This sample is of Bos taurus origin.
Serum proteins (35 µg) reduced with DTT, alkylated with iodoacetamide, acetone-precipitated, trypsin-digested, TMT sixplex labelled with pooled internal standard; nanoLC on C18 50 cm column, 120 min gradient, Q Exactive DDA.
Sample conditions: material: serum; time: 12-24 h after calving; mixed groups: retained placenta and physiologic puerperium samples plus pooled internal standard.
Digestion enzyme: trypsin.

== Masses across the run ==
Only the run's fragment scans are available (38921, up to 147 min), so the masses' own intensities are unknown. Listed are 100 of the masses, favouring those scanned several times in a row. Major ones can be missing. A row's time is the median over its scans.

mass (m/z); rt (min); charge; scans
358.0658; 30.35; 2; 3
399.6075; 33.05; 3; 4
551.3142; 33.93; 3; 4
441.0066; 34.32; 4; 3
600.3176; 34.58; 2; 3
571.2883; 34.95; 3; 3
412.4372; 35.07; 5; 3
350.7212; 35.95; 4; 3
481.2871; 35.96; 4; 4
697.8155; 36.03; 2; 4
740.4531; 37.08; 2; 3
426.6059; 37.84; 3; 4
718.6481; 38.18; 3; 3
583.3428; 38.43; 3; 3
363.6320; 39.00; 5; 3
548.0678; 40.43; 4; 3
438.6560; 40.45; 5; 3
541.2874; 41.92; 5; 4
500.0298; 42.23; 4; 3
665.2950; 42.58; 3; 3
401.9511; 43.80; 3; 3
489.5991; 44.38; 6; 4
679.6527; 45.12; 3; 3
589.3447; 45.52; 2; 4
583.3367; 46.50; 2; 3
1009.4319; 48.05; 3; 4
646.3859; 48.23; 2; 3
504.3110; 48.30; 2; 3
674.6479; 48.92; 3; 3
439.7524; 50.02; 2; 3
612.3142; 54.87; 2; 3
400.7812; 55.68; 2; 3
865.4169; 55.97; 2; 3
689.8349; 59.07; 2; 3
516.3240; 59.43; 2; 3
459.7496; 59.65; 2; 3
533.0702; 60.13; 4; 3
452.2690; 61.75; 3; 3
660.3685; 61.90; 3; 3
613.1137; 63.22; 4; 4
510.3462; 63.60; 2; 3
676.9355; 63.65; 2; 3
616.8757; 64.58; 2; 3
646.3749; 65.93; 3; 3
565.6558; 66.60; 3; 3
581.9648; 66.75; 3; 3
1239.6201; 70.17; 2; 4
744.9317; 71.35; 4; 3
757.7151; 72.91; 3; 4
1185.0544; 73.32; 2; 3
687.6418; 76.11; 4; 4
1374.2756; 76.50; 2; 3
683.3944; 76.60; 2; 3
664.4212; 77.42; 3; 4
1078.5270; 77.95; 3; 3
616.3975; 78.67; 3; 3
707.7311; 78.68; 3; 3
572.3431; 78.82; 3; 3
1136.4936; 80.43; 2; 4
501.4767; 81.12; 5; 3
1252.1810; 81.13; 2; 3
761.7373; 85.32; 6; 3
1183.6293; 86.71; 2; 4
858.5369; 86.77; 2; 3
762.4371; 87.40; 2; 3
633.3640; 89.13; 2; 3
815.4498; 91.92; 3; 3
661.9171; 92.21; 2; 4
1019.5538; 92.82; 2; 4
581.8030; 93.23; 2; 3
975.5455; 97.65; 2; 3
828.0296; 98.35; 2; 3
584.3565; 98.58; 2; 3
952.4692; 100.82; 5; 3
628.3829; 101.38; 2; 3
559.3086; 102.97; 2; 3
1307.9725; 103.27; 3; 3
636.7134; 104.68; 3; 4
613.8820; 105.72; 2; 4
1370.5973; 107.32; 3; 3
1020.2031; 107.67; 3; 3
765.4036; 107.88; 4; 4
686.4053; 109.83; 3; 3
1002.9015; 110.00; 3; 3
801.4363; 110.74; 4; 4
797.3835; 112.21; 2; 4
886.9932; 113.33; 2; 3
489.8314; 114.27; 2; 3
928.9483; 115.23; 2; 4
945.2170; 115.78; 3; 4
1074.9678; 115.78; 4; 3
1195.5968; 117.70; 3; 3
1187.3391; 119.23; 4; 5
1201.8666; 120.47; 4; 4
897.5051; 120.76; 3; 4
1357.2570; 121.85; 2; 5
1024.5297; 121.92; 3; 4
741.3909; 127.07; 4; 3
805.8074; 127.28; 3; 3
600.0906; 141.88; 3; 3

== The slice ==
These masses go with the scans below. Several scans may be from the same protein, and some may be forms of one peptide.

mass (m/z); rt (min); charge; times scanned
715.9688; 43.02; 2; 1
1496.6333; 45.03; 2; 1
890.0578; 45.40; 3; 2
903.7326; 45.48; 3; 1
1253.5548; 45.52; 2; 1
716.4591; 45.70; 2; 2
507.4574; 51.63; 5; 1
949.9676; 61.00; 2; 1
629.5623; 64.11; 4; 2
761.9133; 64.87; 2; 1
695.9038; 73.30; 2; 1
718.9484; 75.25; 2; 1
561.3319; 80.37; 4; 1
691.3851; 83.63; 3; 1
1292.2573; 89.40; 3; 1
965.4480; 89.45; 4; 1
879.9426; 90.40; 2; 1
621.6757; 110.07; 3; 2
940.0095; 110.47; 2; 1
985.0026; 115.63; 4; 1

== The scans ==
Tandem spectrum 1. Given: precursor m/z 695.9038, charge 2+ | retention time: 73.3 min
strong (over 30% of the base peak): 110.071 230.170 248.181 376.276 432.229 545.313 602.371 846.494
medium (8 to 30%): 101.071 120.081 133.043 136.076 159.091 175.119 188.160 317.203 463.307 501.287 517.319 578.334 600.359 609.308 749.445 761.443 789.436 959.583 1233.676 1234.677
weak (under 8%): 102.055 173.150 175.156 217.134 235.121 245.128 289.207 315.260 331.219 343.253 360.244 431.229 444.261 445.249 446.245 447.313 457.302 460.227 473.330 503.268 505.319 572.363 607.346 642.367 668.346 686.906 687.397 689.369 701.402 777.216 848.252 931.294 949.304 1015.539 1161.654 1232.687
Proposed sequence: (tmt)-SDLPFPEK(tmt) (high, 99%)
Protein: Ig mu chain C region (A0A3Q1M032)
Fragment matches: {"376.276": "y(1)", "505.319": "y(2)", "602.371": "y(3)", "749.445": "y(4)", "846.494": "y(5)", "959.583": "y(6)", "317.203": "b(1)", "432.229": "b(2)", "545.313": "b(3)", "642.367": "b(4)", "789.436": "b(5)", "1015.539": "b(7)", "289.207": "a(1)", "517.319": "a(3)", "761.443": "a(5)", "686.906": "precursor-H2O++", "687.397": "precursor-NH3++", "217.134": "int. PF-CO", "245.128": "int. PF", "102.055": "immonium E", "120.081": "immonium F", "230.170": "intact tag"}

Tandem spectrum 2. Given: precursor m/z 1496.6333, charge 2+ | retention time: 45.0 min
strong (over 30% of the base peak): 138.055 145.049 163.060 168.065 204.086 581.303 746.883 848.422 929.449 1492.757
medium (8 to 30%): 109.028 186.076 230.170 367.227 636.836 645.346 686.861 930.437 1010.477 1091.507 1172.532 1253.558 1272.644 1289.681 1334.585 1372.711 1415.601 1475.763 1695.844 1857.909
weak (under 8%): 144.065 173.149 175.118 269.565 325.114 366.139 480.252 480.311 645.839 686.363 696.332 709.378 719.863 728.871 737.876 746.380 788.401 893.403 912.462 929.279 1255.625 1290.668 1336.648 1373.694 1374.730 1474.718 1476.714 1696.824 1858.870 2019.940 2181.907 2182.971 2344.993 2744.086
Proposed sequence: (tmt)-HLN(HexNAc2Hex8)DTFSAR (fairly high, 90%)
Protein: Ig mu chain C region (A0A3Q1M032)
Fragment matches: {"175.118": "y(1)", "480.252": "y(4)", "581.303": "y(5)", "696.332": "y(6)", "367.227": "b(1)", "480.311": "b(2)", "709.378": "b(4)", "138.055": "oxonium HexNAc fragment", "144.065": "oxonium HexNAc fragment", "168.065": "oxonium HexNAc-2H2O", "186.076": "oxonium HexNAc-H2O", "204.086": "oxonium HexNAc", "366.139": "oxonium HexHexNAc", "645.346": "Y0++", "746.883": "Y1++", "848.422": "Y2++", "929.449": "Y3++", "1010.477": "Y4++", "1091.507": "Y5++", "1289.681": "Y0", "1492.757": "Y1", "1695.844": "Y2", "2019.940": "Y4", "230.170": "intact tag"}

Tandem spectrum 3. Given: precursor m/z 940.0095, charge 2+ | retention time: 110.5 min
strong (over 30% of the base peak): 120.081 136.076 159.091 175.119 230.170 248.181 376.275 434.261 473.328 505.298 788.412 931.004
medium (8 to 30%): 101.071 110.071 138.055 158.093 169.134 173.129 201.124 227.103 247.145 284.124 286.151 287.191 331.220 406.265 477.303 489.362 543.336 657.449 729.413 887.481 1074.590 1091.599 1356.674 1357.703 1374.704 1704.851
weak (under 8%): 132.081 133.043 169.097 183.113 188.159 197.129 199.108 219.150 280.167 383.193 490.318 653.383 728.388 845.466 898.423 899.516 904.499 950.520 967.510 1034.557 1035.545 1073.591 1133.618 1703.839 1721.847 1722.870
Proposed sequence: (tmt)-GFAPADVFVQW(ox)LQR (medium, 70%)
Protein: Ig mu chain C region (A0A3Q1M032), if the peptide is right
Fragment matches: {"175.119": "y(1)", "845.466": "y(6)", "1091.599": "y(8)", "1374.704": "y(11)", "287.191": "b(1)", "434.261": "b(2)", "505.298": "b(3)", "788.412": "b(6)", "887.481": "b(7)", "1034.557": "b(8)", "1133.618": "b(9)", "158.093": "y(1)-NH3", "286.151": "y(2)-NH3", "1357.703": "y(11)-NH3", "406.265": "a(2)", "477.303": "a(3)", "931.004": "precursor-H2O++", "169.097": "int. AP", "219.150": "int. VF-CO", "247.145": "int. VF", "284.124": "int. PAD", "383.193": "int. PADV", "101.071": "immonium Q", "120.081": "immonium F", "159.091": "immonium W", "230.170": "intact tag"}

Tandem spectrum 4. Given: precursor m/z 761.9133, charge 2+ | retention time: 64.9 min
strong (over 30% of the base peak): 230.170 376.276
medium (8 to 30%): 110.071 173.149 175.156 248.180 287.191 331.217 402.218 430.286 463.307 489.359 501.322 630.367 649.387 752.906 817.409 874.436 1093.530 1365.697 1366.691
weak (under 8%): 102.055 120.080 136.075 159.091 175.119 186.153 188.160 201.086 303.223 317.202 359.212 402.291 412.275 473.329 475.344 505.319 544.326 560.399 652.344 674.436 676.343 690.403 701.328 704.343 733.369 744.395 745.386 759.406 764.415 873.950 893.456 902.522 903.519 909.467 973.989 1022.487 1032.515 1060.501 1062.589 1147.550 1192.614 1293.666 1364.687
Proposed sequence: (tmt)-TVAEEDWSK(tmt) (high, 99%)
Protein: Ig mu chain C region (A0A3Q1M032)
Fragment matches: {"376.276": "y(1)", "463.307": "y(2)", "649.387": "y(3)", "764.415": "y(4)", "893.456": "y(5)", "1022.487": "y(6)", "1093.530": "y(7)", "1192.614": "y(8)", "331.217": "b(1)", "430.286": "b(2)", "501.322": "b(3)", "630.367": "b(4)", "759.406": "b(5)", "874.436": "b(6)", "1060.501": "b(7)", "1147.550": "b(8)", "412.275": "b(2)-H2O", "303.223": "a(1)", "402.291": "a(2)", "473.329": "a(3)", "1032.515": "a(7)", "752.906": "precursor-H2O++", "201.086": "int. AE", "102.055": "immonium E", "159.091": "immonium W", "230.170": "intact tag"}

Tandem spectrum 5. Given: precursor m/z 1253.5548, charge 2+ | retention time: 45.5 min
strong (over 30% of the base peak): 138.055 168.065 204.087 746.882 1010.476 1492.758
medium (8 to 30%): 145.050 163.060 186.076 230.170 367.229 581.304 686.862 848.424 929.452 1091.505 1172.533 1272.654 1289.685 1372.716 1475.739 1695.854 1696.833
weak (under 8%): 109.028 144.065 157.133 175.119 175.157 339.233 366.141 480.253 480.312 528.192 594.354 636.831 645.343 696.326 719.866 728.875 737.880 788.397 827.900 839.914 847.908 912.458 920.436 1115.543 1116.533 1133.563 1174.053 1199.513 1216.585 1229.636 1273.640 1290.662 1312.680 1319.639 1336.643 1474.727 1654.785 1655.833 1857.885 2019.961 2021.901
Proposed sequence: (tmt)-HLN(HexNAc2Hex5)DTFSAR (fairly high, 90%)
Protein: Ig mu chain C region (A0A3Q1M032)
Fragment matches: {"175.119": "y(1)", "480.253": "y(4)", "581.304": "y(5)", "696.326": "y(6)", "367.229": "b(1)", "480.312": "b(2)", "594.354": "b(3)", "339.233": "a(1)", "138.055": "oxonium HexNAc fragment", "144.065": "oxonium HexNAc fragment", "168.065": "oxonium HexNAc-2H2O", "186.076": "oxonium HexNAc-H2O", "204.087": "oxonium HexNAc", "366.141": "oxonium HexHexNAc", "528.192": "oxonium Hex2HexNAc", "645.343": "Y0++", "746.882": "Y1++", "848.424": "Y2++", "929.452": "Y3++", "1010.476": "Y4++", "1091.505": "Y5++", "1289.685": "Y0", "1492.758": "Y1", "1695.854": "Y2", "1857.885": "Y3", "2019.961": "Y4", "230.170": "intact tag"}

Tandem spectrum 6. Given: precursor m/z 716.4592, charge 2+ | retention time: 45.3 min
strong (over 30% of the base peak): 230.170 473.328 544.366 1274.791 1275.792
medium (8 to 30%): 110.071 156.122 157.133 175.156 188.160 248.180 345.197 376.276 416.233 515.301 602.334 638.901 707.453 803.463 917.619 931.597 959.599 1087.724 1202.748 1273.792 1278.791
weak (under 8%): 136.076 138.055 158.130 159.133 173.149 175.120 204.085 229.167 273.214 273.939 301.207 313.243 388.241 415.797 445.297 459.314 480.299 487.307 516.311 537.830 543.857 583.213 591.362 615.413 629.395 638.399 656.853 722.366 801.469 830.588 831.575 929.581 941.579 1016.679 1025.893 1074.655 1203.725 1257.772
Proposed sequence: (tmt)-N(deam)AVSK(tmt)PK(tmt) (high, 99%)
Protein: Ig mu chain C region (A0A3Q1M032)
Fragment matches: {"376.276": "y(1)", "473.328": "y(2)", "830.588": "y(3)", "917.619": "y(4)", "459.314": "y(4)++", "1016.679": "y(5)", "1087.724": "y(6)", "544.366": "y(6)++", "345.197": "b(1)", "416.233": "b(2)", "515.301": "b(3)", "602.334": "b(4)", "959.599": "b(5)", "480.299": "b(5)++", "941.579": "b(5)-H2O", "388.241": "a(2)", "487.307": "a(3)", "931.597": "a(5)", "707.453": "precursor-H2O++", "230.170": "intact tag"}

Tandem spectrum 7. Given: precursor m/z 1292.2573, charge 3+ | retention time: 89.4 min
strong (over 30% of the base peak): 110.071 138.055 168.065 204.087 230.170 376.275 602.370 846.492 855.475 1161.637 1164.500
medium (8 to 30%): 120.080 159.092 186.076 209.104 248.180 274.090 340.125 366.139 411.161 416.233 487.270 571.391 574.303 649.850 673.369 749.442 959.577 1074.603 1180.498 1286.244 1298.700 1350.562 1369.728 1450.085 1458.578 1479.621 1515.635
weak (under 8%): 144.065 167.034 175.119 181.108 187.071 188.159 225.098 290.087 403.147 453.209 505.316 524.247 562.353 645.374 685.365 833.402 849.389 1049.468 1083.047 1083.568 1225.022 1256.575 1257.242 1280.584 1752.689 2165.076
Proposed sequence: no peptide assigned

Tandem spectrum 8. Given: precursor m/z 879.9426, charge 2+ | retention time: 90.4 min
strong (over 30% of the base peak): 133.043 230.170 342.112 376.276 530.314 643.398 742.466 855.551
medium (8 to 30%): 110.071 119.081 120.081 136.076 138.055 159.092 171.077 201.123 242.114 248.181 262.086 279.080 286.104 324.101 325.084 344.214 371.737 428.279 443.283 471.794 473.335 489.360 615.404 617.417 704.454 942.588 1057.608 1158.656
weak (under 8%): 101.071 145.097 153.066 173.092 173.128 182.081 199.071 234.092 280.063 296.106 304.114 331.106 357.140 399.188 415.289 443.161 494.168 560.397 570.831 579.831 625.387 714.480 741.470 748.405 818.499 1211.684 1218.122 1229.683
Proposed sequence: (tmt)-NVSLVLSDTASTC(cam)Y (high, 99%)
Protein: Ig mu chain C region (A0A3Q1M032)
Fragment matches: {"182.081": "y(1)", "342.112": "y(2)", "443.161": "y(3)", "344.214": "b(1)", "443.283": "b(2)", "530.314": "b(3)", "643.398": "b(4)", "742.466": "b(5)", "855.551": "b(6)", "942.588": "b(7)", "1057.608": "b(8)", "1158.656": "b(9)", "324.101": "y(2)-H2O", "625.387": "b(4)-H2O", "1211.684": "b(10)-H2O", "415.289": "a(2)", "615.404": "a(4)", "145.097": "int. TA-CO", "173.092": "int. TA", "173.128": "int. SL-CO", "201.123": "int. SL", "234.092": "int. TC(cam)-CO", "262.086": "int. TC(cam)", "286.104": "int. SDT-H2O", "304.114": "int. SDT", "133.043": "immonium C(cam)", "136.076": "immonium Y", "230.170": "intact tag"}

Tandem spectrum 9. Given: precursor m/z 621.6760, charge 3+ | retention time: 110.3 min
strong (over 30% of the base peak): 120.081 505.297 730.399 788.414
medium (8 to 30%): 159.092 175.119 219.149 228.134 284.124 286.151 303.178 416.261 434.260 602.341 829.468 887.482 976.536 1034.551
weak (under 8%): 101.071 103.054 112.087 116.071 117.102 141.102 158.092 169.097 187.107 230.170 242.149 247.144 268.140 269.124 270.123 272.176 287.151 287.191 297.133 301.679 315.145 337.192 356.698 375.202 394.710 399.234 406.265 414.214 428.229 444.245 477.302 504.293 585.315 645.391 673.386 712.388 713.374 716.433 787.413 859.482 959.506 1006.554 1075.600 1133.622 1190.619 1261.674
Proposed sequence: (tmt)-GFAPADVFVQWLQR (high, 99%)
Protein: Ig mu chain C region (A0A3Q1M032)
Fragment matches: {"175.119": "y(1)", "303.178": "y(2)", "416.261": "y(3)", "730.399": "y(5)", "829.468": "y(6)", "976.536": "y(7)", "1075.600": "y(8)", "287.191": "b(1)", "434.260": "b(2)", "505.297": "b(3)", "673.386": "b(5)", "788.414": "b(6)", "887.482": "b(7)", "1034.551": "b(8)", "1133.622": "b(9)", "1261.674": "b(10)", "158.092": "y(1)-NH3", "286.151": "y(2)-NH3", "399.234": "y(3)-NH3", "585.315": "y(4)-NH3", "713.374": "y(5)-NH3", "959.506": "y(7)-NH3", "406.265": "a(2)", "477.302": "a(3)", "645.391": "a(5)", "859.482": "a(7)", "1006.554": "a(8)", "141.102": "int. AP-CO", "169.097": "int. AP", "219.149": "int. VF-CO", "228.134": "int. VQ", "242.149": "int. LQ", "247.144": "int. VF", "284.124": "int. PAD", "287.151": "int. QW-CO", "315.145": "int. QW", "375.202": "int. FVQ", "414.214": "int. VQW", "428.229": "int. QWL", "101.071": "immonium Q", "112.087": "immonium R-NH3", "120.081": "immonium F", "159.092": "immonium W", "230.170": "intact tag"}

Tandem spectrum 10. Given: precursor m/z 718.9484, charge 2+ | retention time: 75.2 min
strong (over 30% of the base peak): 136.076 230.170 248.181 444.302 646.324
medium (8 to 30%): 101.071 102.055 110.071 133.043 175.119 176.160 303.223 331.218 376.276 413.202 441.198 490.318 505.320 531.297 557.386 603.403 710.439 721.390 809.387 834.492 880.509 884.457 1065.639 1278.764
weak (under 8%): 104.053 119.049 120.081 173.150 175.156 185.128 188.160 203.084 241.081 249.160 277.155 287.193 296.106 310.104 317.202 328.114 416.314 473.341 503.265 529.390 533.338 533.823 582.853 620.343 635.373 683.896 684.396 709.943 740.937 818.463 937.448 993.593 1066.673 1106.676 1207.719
Proposed sequence: (tmt)-TLIYNLNK(tmt) (high, 99%)
Protein: Ig-like domain-containing protein (G3MZE0)
Fragment matches: {"376.276": "y(1)", "490.318": "y(2)", "603.403": "y(3)", "880.509": "y(5)", "993.593": "y(6)", "1106.676": "y(7)", "331.218": "b(1)", "444.302": "b(2)", "557.386": "b(3)", "834.492": "b(5)", "303.223": "a(1)", "529.390": "a(3)", "709.943": "precursor-H2O++", "710.439": "precursor-NH3++", "136.076": "immonium Y", "230.170": "intact tag"}

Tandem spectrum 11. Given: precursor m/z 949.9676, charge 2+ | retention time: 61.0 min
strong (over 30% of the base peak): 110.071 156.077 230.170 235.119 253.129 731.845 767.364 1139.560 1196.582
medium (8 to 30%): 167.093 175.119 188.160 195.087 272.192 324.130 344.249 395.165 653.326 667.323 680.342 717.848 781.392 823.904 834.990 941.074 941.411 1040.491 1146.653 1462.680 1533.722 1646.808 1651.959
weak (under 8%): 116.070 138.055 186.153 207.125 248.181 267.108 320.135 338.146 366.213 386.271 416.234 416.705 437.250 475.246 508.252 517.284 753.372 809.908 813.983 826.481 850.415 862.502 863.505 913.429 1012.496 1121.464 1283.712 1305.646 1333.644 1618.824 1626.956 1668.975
Proposed sequence: (tmt)-GETYTC(cam)VVGHEALPH (high, 99%)
Protein: Ig mu chain C region (A0A3Q1M032)
Fragment matches: {"156.077": "y(1)", "253.129": "y(2)", "366.213": "y(3)", "437.250": "y(4)", "416.234": "b(2)", "517.284": "b(3)", "680.342": "b(4)", "781.392": "b(5)", "1040.491": "b(7)", "1139.560": "b(8)", "1196.582": "b(9)", "1333.644": "b(10)", "667.323": "b(10)++", "1462.680": "b(11)", "731.845": "b(11)++", "1533.722": "b(12)", "767.364": "b(12)++", "1646.808": "b(13)", "823.904": "b(13)++", "235.119": "y(2)-H2O", "1012.496": "a(7)", "1305.646": "a(10)", "167.093": "int. GH-CO", "195.087": "int. GH", "267.108": "int. HE", "320.135": "int. HEA-H2O", "324.130": "int. GHE", "338.146": "int. HEA", "395.165": "int. GHEA", "110.071": "immonium H", "230.170": "intact tag"}

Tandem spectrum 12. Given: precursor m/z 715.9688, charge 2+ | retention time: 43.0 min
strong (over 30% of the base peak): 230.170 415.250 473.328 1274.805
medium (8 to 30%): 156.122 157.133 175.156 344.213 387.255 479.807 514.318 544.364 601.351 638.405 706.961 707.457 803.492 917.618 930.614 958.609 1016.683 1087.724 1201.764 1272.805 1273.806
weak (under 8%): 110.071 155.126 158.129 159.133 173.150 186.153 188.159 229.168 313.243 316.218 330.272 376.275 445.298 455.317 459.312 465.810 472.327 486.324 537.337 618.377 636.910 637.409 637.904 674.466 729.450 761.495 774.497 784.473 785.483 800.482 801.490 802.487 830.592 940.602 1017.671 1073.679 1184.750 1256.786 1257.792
Against scan 6, this peptide measures about 0.98 Da lighter. Shared peaks include that scan's y(1), y(2), y(3), y(4), y(4)++, y(5), y(6) and y(6)++. Moved by the same mass: scan 6's b(1) to 344.213, b(2) to 415.250, b(3) to 514.318, b(4) to 601.351, b(5) to 958.609.
Proposed sequence: (tmt)-NAVSK(tmt)PK(tmt) (high, 99%)
Protein: Ig mu chain C region (A0A3Q1M032)
Fragment matches: {"376.275": "y(1)", "473.328": "y(2)", "830.592": "y(3)", "917.618": "y(4)", "459.312": "y(4)++", "1016.683": "y(5)", "1087.724": "y(6)", "544.364": "y(6)++", "344.213": "b(1)", "415.250": "b(2)", "514.318": "b(3)", "601.351": "b(4)", "958.609": "b(5)", "479.807": "b(5)++", "455.317": "y(2)-H2O", "940.602": "b(5)-H2O", "316.218": "a(1)", "387.255": "a(2)", "486.324": "a(3)", "930.614": "a(5)", "706.961": "precursor-H2O++", "707.457": "precursor-NH3++", "445.298": "int. SK(tmt)", "230.170": "intact tag"}

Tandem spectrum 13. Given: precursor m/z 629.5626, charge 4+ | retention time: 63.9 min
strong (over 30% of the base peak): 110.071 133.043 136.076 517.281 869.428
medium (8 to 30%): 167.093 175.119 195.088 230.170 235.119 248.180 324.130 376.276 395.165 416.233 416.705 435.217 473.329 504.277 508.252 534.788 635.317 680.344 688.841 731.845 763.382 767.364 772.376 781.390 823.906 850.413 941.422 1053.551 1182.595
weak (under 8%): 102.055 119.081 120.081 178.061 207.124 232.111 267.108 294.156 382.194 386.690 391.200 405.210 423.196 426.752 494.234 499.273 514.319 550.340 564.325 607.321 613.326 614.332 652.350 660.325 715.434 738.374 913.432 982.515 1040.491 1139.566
Relative to scan 11, the neutral mass is about 616.30 Da heavier. Shared peaks include that scan's b(3), b(4), b(5), b(7), b(8), b(11)++, b(12)++ and b(13)++. Moved by the same mass: that scan's y(1) to 772.376 (y(6) here), y(2) to 869.428 (y(7) here), y(3) to 982.515 (y(8) here), y(4) to 1053.551 (y(9) here).
Proposed sequence: (tmt)-GETYTC(cam)VVGHEALPHMVTER (high, 99%)
Protein: Ig mu chain C region (A0A3Q1M032)
Fragment matches: {"175.119": "y(1)", "405.210": "y(3)", "504.277": "y(4)", "635.317": "y(5)", "772.376": "y(6)", "386.690": "y(6)++", "869.428": "y(7)", "435.217": "y(7)++", "982.515": "y(8)", "1053.551": "y(9)", "1182.595": "y(10)", "660.325": "y(11)++", "688.841": "y(12)++", "738.374": "y(13)++", "416.233": "b(2)", "517.281": "b(3)", "680.344": "b(4)", "781.390": "b(5)", "941.422": "b(6)", "1040.491": "b(7)", "1139.566": "b(8)", "731.845": "b(11)++", "767.364": "b(12)++", "823.906": "b(13)++", "499.273": "b(3)-H2O", "763.382": "b(5)-H2O", "652.350": "a(4)", "913.432": "a(6)", "167.093": "int. GH-CO", "195.088": "int. GH", "207.124": "int. PH-CO", "235.119": "int. PH", "267.108": "int. HE", "294.156": "int. VGH", "324.130": "int. GHE", "395.165": "int. GHEA", "423.196": "int. VGHE", "102.055": "immonium E", "110.071": "immonium H", "133.043": "immonium C(cam)", "136.076": "immonium Y", "230.170": "intact tag"}

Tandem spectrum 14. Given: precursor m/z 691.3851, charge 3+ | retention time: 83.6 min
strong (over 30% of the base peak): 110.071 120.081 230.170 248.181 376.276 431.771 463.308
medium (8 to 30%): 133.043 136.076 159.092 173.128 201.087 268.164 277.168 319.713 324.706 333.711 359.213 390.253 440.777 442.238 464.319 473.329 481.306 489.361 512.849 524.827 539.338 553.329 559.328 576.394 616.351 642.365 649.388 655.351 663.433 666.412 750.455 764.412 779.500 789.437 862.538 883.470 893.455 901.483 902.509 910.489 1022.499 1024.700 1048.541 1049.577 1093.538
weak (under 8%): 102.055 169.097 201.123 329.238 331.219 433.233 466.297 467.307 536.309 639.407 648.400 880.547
Against scan 4, this peptide measures about 549.32 Da heavier. The peaks in common include that scan's y(1), y(2), y(3), y(4), y(5), y(6) and y(7). Shifted by that mass: that scan's b(1) to 880.547 (b(6) here).
Proposed sequence: (tmt)-VHSILTVAEEDWSK(tmt) (high, 99%)
Protein: Ig mu chain C region (A0A3Q1M032)
Fragment matches: {"376.276": "y(1)", "463.308": "y(2)", "649.388": "y(3)", "764.412": "y(4)", "893.455": "y(5)", "1022.499": "y(6)", "1093.538": "y(7)", "329.238": "b(1)", "466.297": "b(2)", "553.329": "b(3)", "277.168": "b(3)++", "666.412": "b(4)", "333.711": "b(4)++", "779.500": "b(5)", "390.253": "b(5)++", "880.547": "b(6)", "440.777": "b(6)++", "268.164": "b(3)-H2O++", "648.400": "b(4)-H2O", "324.706": "b(4)-H2O++", "862.538": "b(6)-H2O", "431.771": "b(6)-H2O++", "481.306": "b(7)-H2O++", "173.128": "int. SI-CO", "201.087": "int. AE", "201.123": "int. SI", "102.055": "immonium E", "110.071": "immonium H", "159.092": "immonium W", "230.170": "intact tag"}

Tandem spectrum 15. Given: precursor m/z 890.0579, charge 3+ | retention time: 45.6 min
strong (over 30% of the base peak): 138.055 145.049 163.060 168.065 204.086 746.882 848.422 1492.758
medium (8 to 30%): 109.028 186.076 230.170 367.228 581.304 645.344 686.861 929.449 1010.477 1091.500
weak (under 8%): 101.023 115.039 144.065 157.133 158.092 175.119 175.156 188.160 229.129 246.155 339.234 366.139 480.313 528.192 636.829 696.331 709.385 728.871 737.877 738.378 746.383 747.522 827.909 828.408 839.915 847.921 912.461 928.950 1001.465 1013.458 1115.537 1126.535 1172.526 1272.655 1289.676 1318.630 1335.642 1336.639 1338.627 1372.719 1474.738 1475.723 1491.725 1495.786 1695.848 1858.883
Proposed sequence: (tmt)-HLN(HexNAc2Hex6)DTFSAR (fairly high, 90%)
Protein: Ig mu chain C region (A0A3Q1M032)
Fragment matches: {"175.119": "y(1)", "246.155": "y(2)", "581.304": "y(5)", "696.331": "y(6)", "367.228": "b(1)", "480.313": "b(2)", "709.385": "b(4)", "158.092": "y(1)-NH3", "229.129": "y(2)-NH3", "339.234": "a(1)", "138.055": "oxonium HexNAc fragment", "144.065": "oxonium HexNAc fragment", "168.065": "oxonium HexNAc-2H2O", "186.076": "oxonium HexNAc-H2O", "204.086": "oxonium HexNAc", "366.139": "oxonium HexHexNAc", "528.192": "oxonium Hex2HexNAc", "645.344": "Y0++", "746.882": "Y1++", "848.422": "Y2++", "929.449": "Y3++", "1010.477": "Y4++", "1091.500": "Y5++", "1289.676": "Y0", "1492.758": "Y1", "1695.848": "Y2", "230.170": "intact tag"}

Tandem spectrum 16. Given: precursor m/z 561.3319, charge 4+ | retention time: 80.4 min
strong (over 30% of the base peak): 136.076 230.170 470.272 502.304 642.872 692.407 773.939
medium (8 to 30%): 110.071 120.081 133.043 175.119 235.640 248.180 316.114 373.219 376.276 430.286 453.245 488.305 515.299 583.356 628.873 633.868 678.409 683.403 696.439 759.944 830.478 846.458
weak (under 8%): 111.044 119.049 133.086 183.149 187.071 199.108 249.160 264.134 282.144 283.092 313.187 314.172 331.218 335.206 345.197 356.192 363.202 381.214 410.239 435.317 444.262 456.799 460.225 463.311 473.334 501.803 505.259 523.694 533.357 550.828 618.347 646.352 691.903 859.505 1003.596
Proposed sequence: (tmt)-DVAMK(tmt)PPSVYLLPPTR (high, 99%)
Protein: Ig mu chain C region (A0A3Q1M032)
Fragment matches: {"175.119": "y(1)", "373.219": "y(3)", "470.272": "y(4)", "235.640": "y(4)++", "583.356": "y(5)", "696.439": "y(6)", "859.505": "y(7)", "345.197": "b(1)", "444.262": "b(2)", "515.299": "b(3)", "1003.596": "b(5)", "502.304": "b(5)++", "550.828": "b(6)++", "642.872": "b(8)++", "692.407": "b(9)++", "773.939": "b(10)++", "830.478": "b(11)++", "356.192": "y(3)-NH3", "453.245": "y(4)-NH3", "633.868": "b(8)-H2O++", "683.403": "b(9)-H2O++", "199.108": "int. PT", "264.134": "int. PPS-H2O", "282.144": "int. PPS", "381.214": "int. PPSV", "136.076": "immonium Y", "230.170": "intact tag"}

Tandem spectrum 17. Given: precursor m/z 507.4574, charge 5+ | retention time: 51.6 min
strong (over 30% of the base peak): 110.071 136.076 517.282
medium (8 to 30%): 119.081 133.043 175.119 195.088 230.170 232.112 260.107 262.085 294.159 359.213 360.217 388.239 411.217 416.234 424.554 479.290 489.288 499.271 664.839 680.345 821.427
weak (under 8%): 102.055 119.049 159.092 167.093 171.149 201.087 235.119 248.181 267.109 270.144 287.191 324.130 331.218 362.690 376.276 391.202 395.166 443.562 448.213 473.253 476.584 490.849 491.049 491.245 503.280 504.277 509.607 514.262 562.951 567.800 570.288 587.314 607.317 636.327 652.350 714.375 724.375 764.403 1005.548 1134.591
Proposed sequence: no peptide assigned

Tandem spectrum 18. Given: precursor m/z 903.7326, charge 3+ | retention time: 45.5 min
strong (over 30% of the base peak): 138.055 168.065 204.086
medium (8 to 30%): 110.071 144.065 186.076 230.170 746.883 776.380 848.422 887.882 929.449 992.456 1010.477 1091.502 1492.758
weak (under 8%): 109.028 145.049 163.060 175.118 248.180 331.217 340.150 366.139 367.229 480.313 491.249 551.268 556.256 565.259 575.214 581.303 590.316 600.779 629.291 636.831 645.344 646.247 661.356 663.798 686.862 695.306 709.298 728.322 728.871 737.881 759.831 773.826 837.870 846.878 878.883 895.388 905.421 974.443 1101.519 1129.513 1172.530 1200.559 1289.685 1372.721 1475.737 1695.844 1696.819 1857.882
Proposed sequence: (tmt)-HLN(HexNAc3Hex5)DTFSAR (fairly high, 90%)
Protein: Ig mu chain C region (A0A3Q1M032)
Fragment matches: {"175.118": "y(1)", "581.303": "y(5)", "367.229": "b(1)", "480.313": "b(2)", "340.150": "y(6)-NH3++", "138.055": "oxonium HexNAc fragment", "144.065": "oxonium HexNAc fragment", "168.065": "oxonium HexNAc-2H2O", "186.076": "oxonium HexNAc-H2O", "204.086": "oxonium HexNAc", "366.139": "oxonium HexHexNAc", "645.344": "Y0++", "746.883": "Y1++", "848.422": "Y2++", "929.449": "Y3++", "1010.477": "Y4++", "1091.502": "Y5++", "1289.685": "Y0", "1492.758": "Y1", "1695.844": "Y2", "1857.882": "Y3", "110.071": "immonium H", "230.170": "intact tag"}

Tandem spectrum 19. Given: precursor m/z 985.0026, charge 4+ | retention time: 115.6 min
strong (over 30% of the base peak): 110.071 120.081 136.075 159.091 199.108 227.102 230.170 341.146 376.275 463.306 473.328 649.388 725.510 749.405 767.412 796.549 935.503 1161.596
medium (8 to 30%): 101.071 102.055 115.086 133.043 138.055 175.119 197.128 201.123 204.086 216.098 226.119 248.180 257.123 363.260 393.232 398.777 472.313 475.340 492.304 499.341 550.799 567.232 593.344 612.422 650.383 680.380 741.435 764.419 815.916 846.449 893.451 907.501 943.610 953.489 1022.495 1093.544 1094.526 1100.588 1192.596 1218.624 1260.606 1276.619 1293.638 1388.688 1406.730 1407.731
Relative to scan 14, this peptide measures about 1864.85 Da heavier. Recurring here: scan 14's y(1), y(2), y(3), y(4), y(5), y(6) and y(7).
Proposed sequence: (tmt)-YVTSSPAPEPQDPSVYFVHSILTVAEEDWSK(tmt) (high, 99%)
Protein: Ig mu chain C region (A0A3Q1M032)
Fragment matches: {"376.275": "y(1)", "463.306": "y(2)", "649.388": "y(3)", "764.419": "y(4)", "893.451": "y(5)", "1022.495": "y(6)", "1093.544": "y(7)", "1192.596": "y(8)", "1293.638": "y(9)", "1406.730": "y(10)", "1218.624": "y(19)++", "1388.688": "y(22)++", "393.232": "b(1)", "492.304": "b(2)", "593.344": "b(3)", "680.380": "b(4)", "767.412": "b(5)", "935.503": "b(7)", "1161.596": "b(9)", "1276.619": "y(9)-NH3", "749.405": "b(5)-H2O", "846.449": "b(6)-H2O", "907.501": "a(7)", "199.108": "int. PE-CO", "201.123": "int. VT", "226.119": "int. PQ", "227.102": "int. PE", "341.146": "int. PQD", "101.071": "immonium Q", "102.055": "immonium E", "110.071": "immonium H", "120.081": "immonium F", "136.075": "immonium Y", "159.091": "immonium W", "230.170": "intact tag", "1407.731": "y(10) M+1"}
Probably co-isolated: (tmt)-GLVLIAFSQYLQQC(cam)PFDEHVK(tmt), 3+, precursor 984.20. Ions: y(2) 475.340, b(3) 499.341, b(4) 612.422, b(5) 725.510, b(6) 796.549, b(7) 943.610, y(7) 1100.588

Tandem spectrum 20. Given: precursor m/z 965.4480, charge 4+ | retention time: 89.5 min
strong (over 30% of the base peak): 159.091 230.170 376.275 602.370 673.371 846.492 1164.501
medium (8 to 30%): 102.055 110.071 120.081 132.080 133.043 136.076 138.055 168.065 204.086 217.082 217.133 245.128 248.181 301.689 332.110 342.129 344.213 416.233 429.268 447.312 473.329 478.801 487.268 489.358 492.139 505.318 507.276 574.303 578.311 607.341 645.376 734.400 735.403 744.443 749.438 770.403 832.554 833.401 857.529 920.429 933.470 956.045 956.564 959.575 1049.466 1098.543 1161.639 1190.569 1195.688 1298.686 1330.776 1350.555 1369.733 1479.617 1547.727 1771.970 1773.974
Against scan 1, the neutral mass is about 2467.97 Da heavier. The peaks in common include scan 1's y(1), y(2), y(3), y(4), y(5) and y(6).
Proposed sequence: (tmt)-GEASVC(cam)SEDWESGEEFTC(cam)TVAHSDLPFPEK(tmt) (high, 99%)
Protein: Ig mu chain C region (A0A3Q1M032)
Fragment matches: {"376.275": "y(1)", "505.318": "y(2)", "602.370": "y(3)", "301.689": "y(3)++", "749.438": "y(4)", "846.492": "y(5)", "959.575": "y(6)", "1161.639": "y(8)", "1298.686": "y(9)", "1369.733": "y(10)", "1190.569": "y(19)++", "416.233": "b(2)", "487.268": "b(3)", "574.303": "b(4)", "673.371": "b(5)", "833.401": "b(6)", "920.429": "b(7)", "1164.501": "b(9)", "1479.617": "b(11)", "645.376": "a(5)", "217.082": "int. SE", "217.133": "int. PF-CO", "245.128": "int. PF", "332.110": "int. SED", "492.139": "int. C(cam)SED", "102.055": "immonium E", "110.071": "immonium H", "120.081": "immonium F", "133.043": "immonium C(cam)", "159.091": "immonium W", "230.170": "intact tag"}

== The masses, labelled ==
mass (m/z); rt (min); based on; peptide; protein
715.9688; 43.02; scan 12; (tmt)-NAVSK(tmt)PK(tmt); Ig mu chain C region (A0A3Q1M032)
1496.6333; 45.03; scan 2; (tmt)-HLN(HexNAc2Hex8)DTFSAR; Ig mu chain C region (A0A3Q1M032)
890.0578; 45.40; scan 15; (tmt)-HLN(HexNAc2Hex6)DTFSAR; Ig mu chain C region (A0A3Q1M032)
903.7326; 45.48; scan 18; (tmt)-HLN(HexNAc3Hex5)DTFSAR; Ig mu chain C region (A0A3Q1M032)
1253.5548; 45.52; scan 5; (tmt)-HLN(HexNAc2Hex5)DTFSAR; Ig mu chain C region (A0A3Q1M032)
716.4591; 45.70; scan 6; (tmt)-N(deam)AVSK(tmt)PK(tmt); Ig mu chain C region (A0A3Q1M032)
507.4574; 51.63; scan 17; unassigned; -
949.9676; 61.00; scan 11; (tmt)-GETYTC(cam)VVGHEALPH; Ig mu chain C region (A0A3Q1M032)
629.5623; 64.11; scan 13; (tmt)-GETYTC(cam)VVGHEALPHMVTER; Ig mu chain C region (A0A3Q1M032)
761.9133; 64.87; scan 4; (tmt)-TVAEEDWSK(tmt); Ig mu chain C region (A0A3Q1M032)
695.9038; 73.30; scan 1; (tmt)-SDLPFPEK(tmt); Ig mu chain C region (A0A3Q1M032)
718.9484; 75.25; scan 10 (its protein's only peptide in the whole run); (tmt)-TLIYNLNK(tmt); Ig-like domain-containing protein (G3MZE0) (rests on one peptide)
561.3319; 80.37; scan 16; (tmt)-DVAMK(tmt)PPSVYLLPPTR; Ig mu chain C region (A0A3Q1M032)
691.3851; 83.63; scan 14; (tmt)-VHSILTVAEEDWSK(tmt); Ig mu chain C region (A0A3Q1M032)
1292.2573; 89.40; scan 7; unassigned; -
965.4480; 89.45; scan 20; (tmt)-GEASVC(cam)SEDWESGEEFTC(cam)TVAHSDLPFPEK(tmt); Ig mu chain C region (A0A3Q1M032)
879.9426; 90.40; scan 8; (tmt)-NVSLVLSDTASTC(cam)Y; Ig mu chain C region (A0A3Q1M032)
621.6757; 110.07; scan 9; (tmt)-GFAPADVFVQWLQR; Ig mu chain C region (A0A3Q1M032)
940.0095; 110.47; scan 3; (tmt)-GFAPADVFVQW(ox)LQR (uncertain); Ig mu chain C region (A0A3Q1M032), if the peptide is right
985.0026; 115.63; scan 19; (tmt)-YVTSSPAPEPQDPSVYFVHSILTVAEEDWSK(tmt); Ig mu chain C region (A0A3Q1M032)

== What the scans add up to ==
- Scans 1, 2, 4, 5, 6, 8, 9, 11, 12, 13, 14, 15, 16, 18, 19 and 20: 12 peptides of Ig mu chain C region (A0A3Q1M032). These scans cover residues 327-388, 405-418, 427-477 and 490-503 of its 503 residues. Scan 3 may belong here too.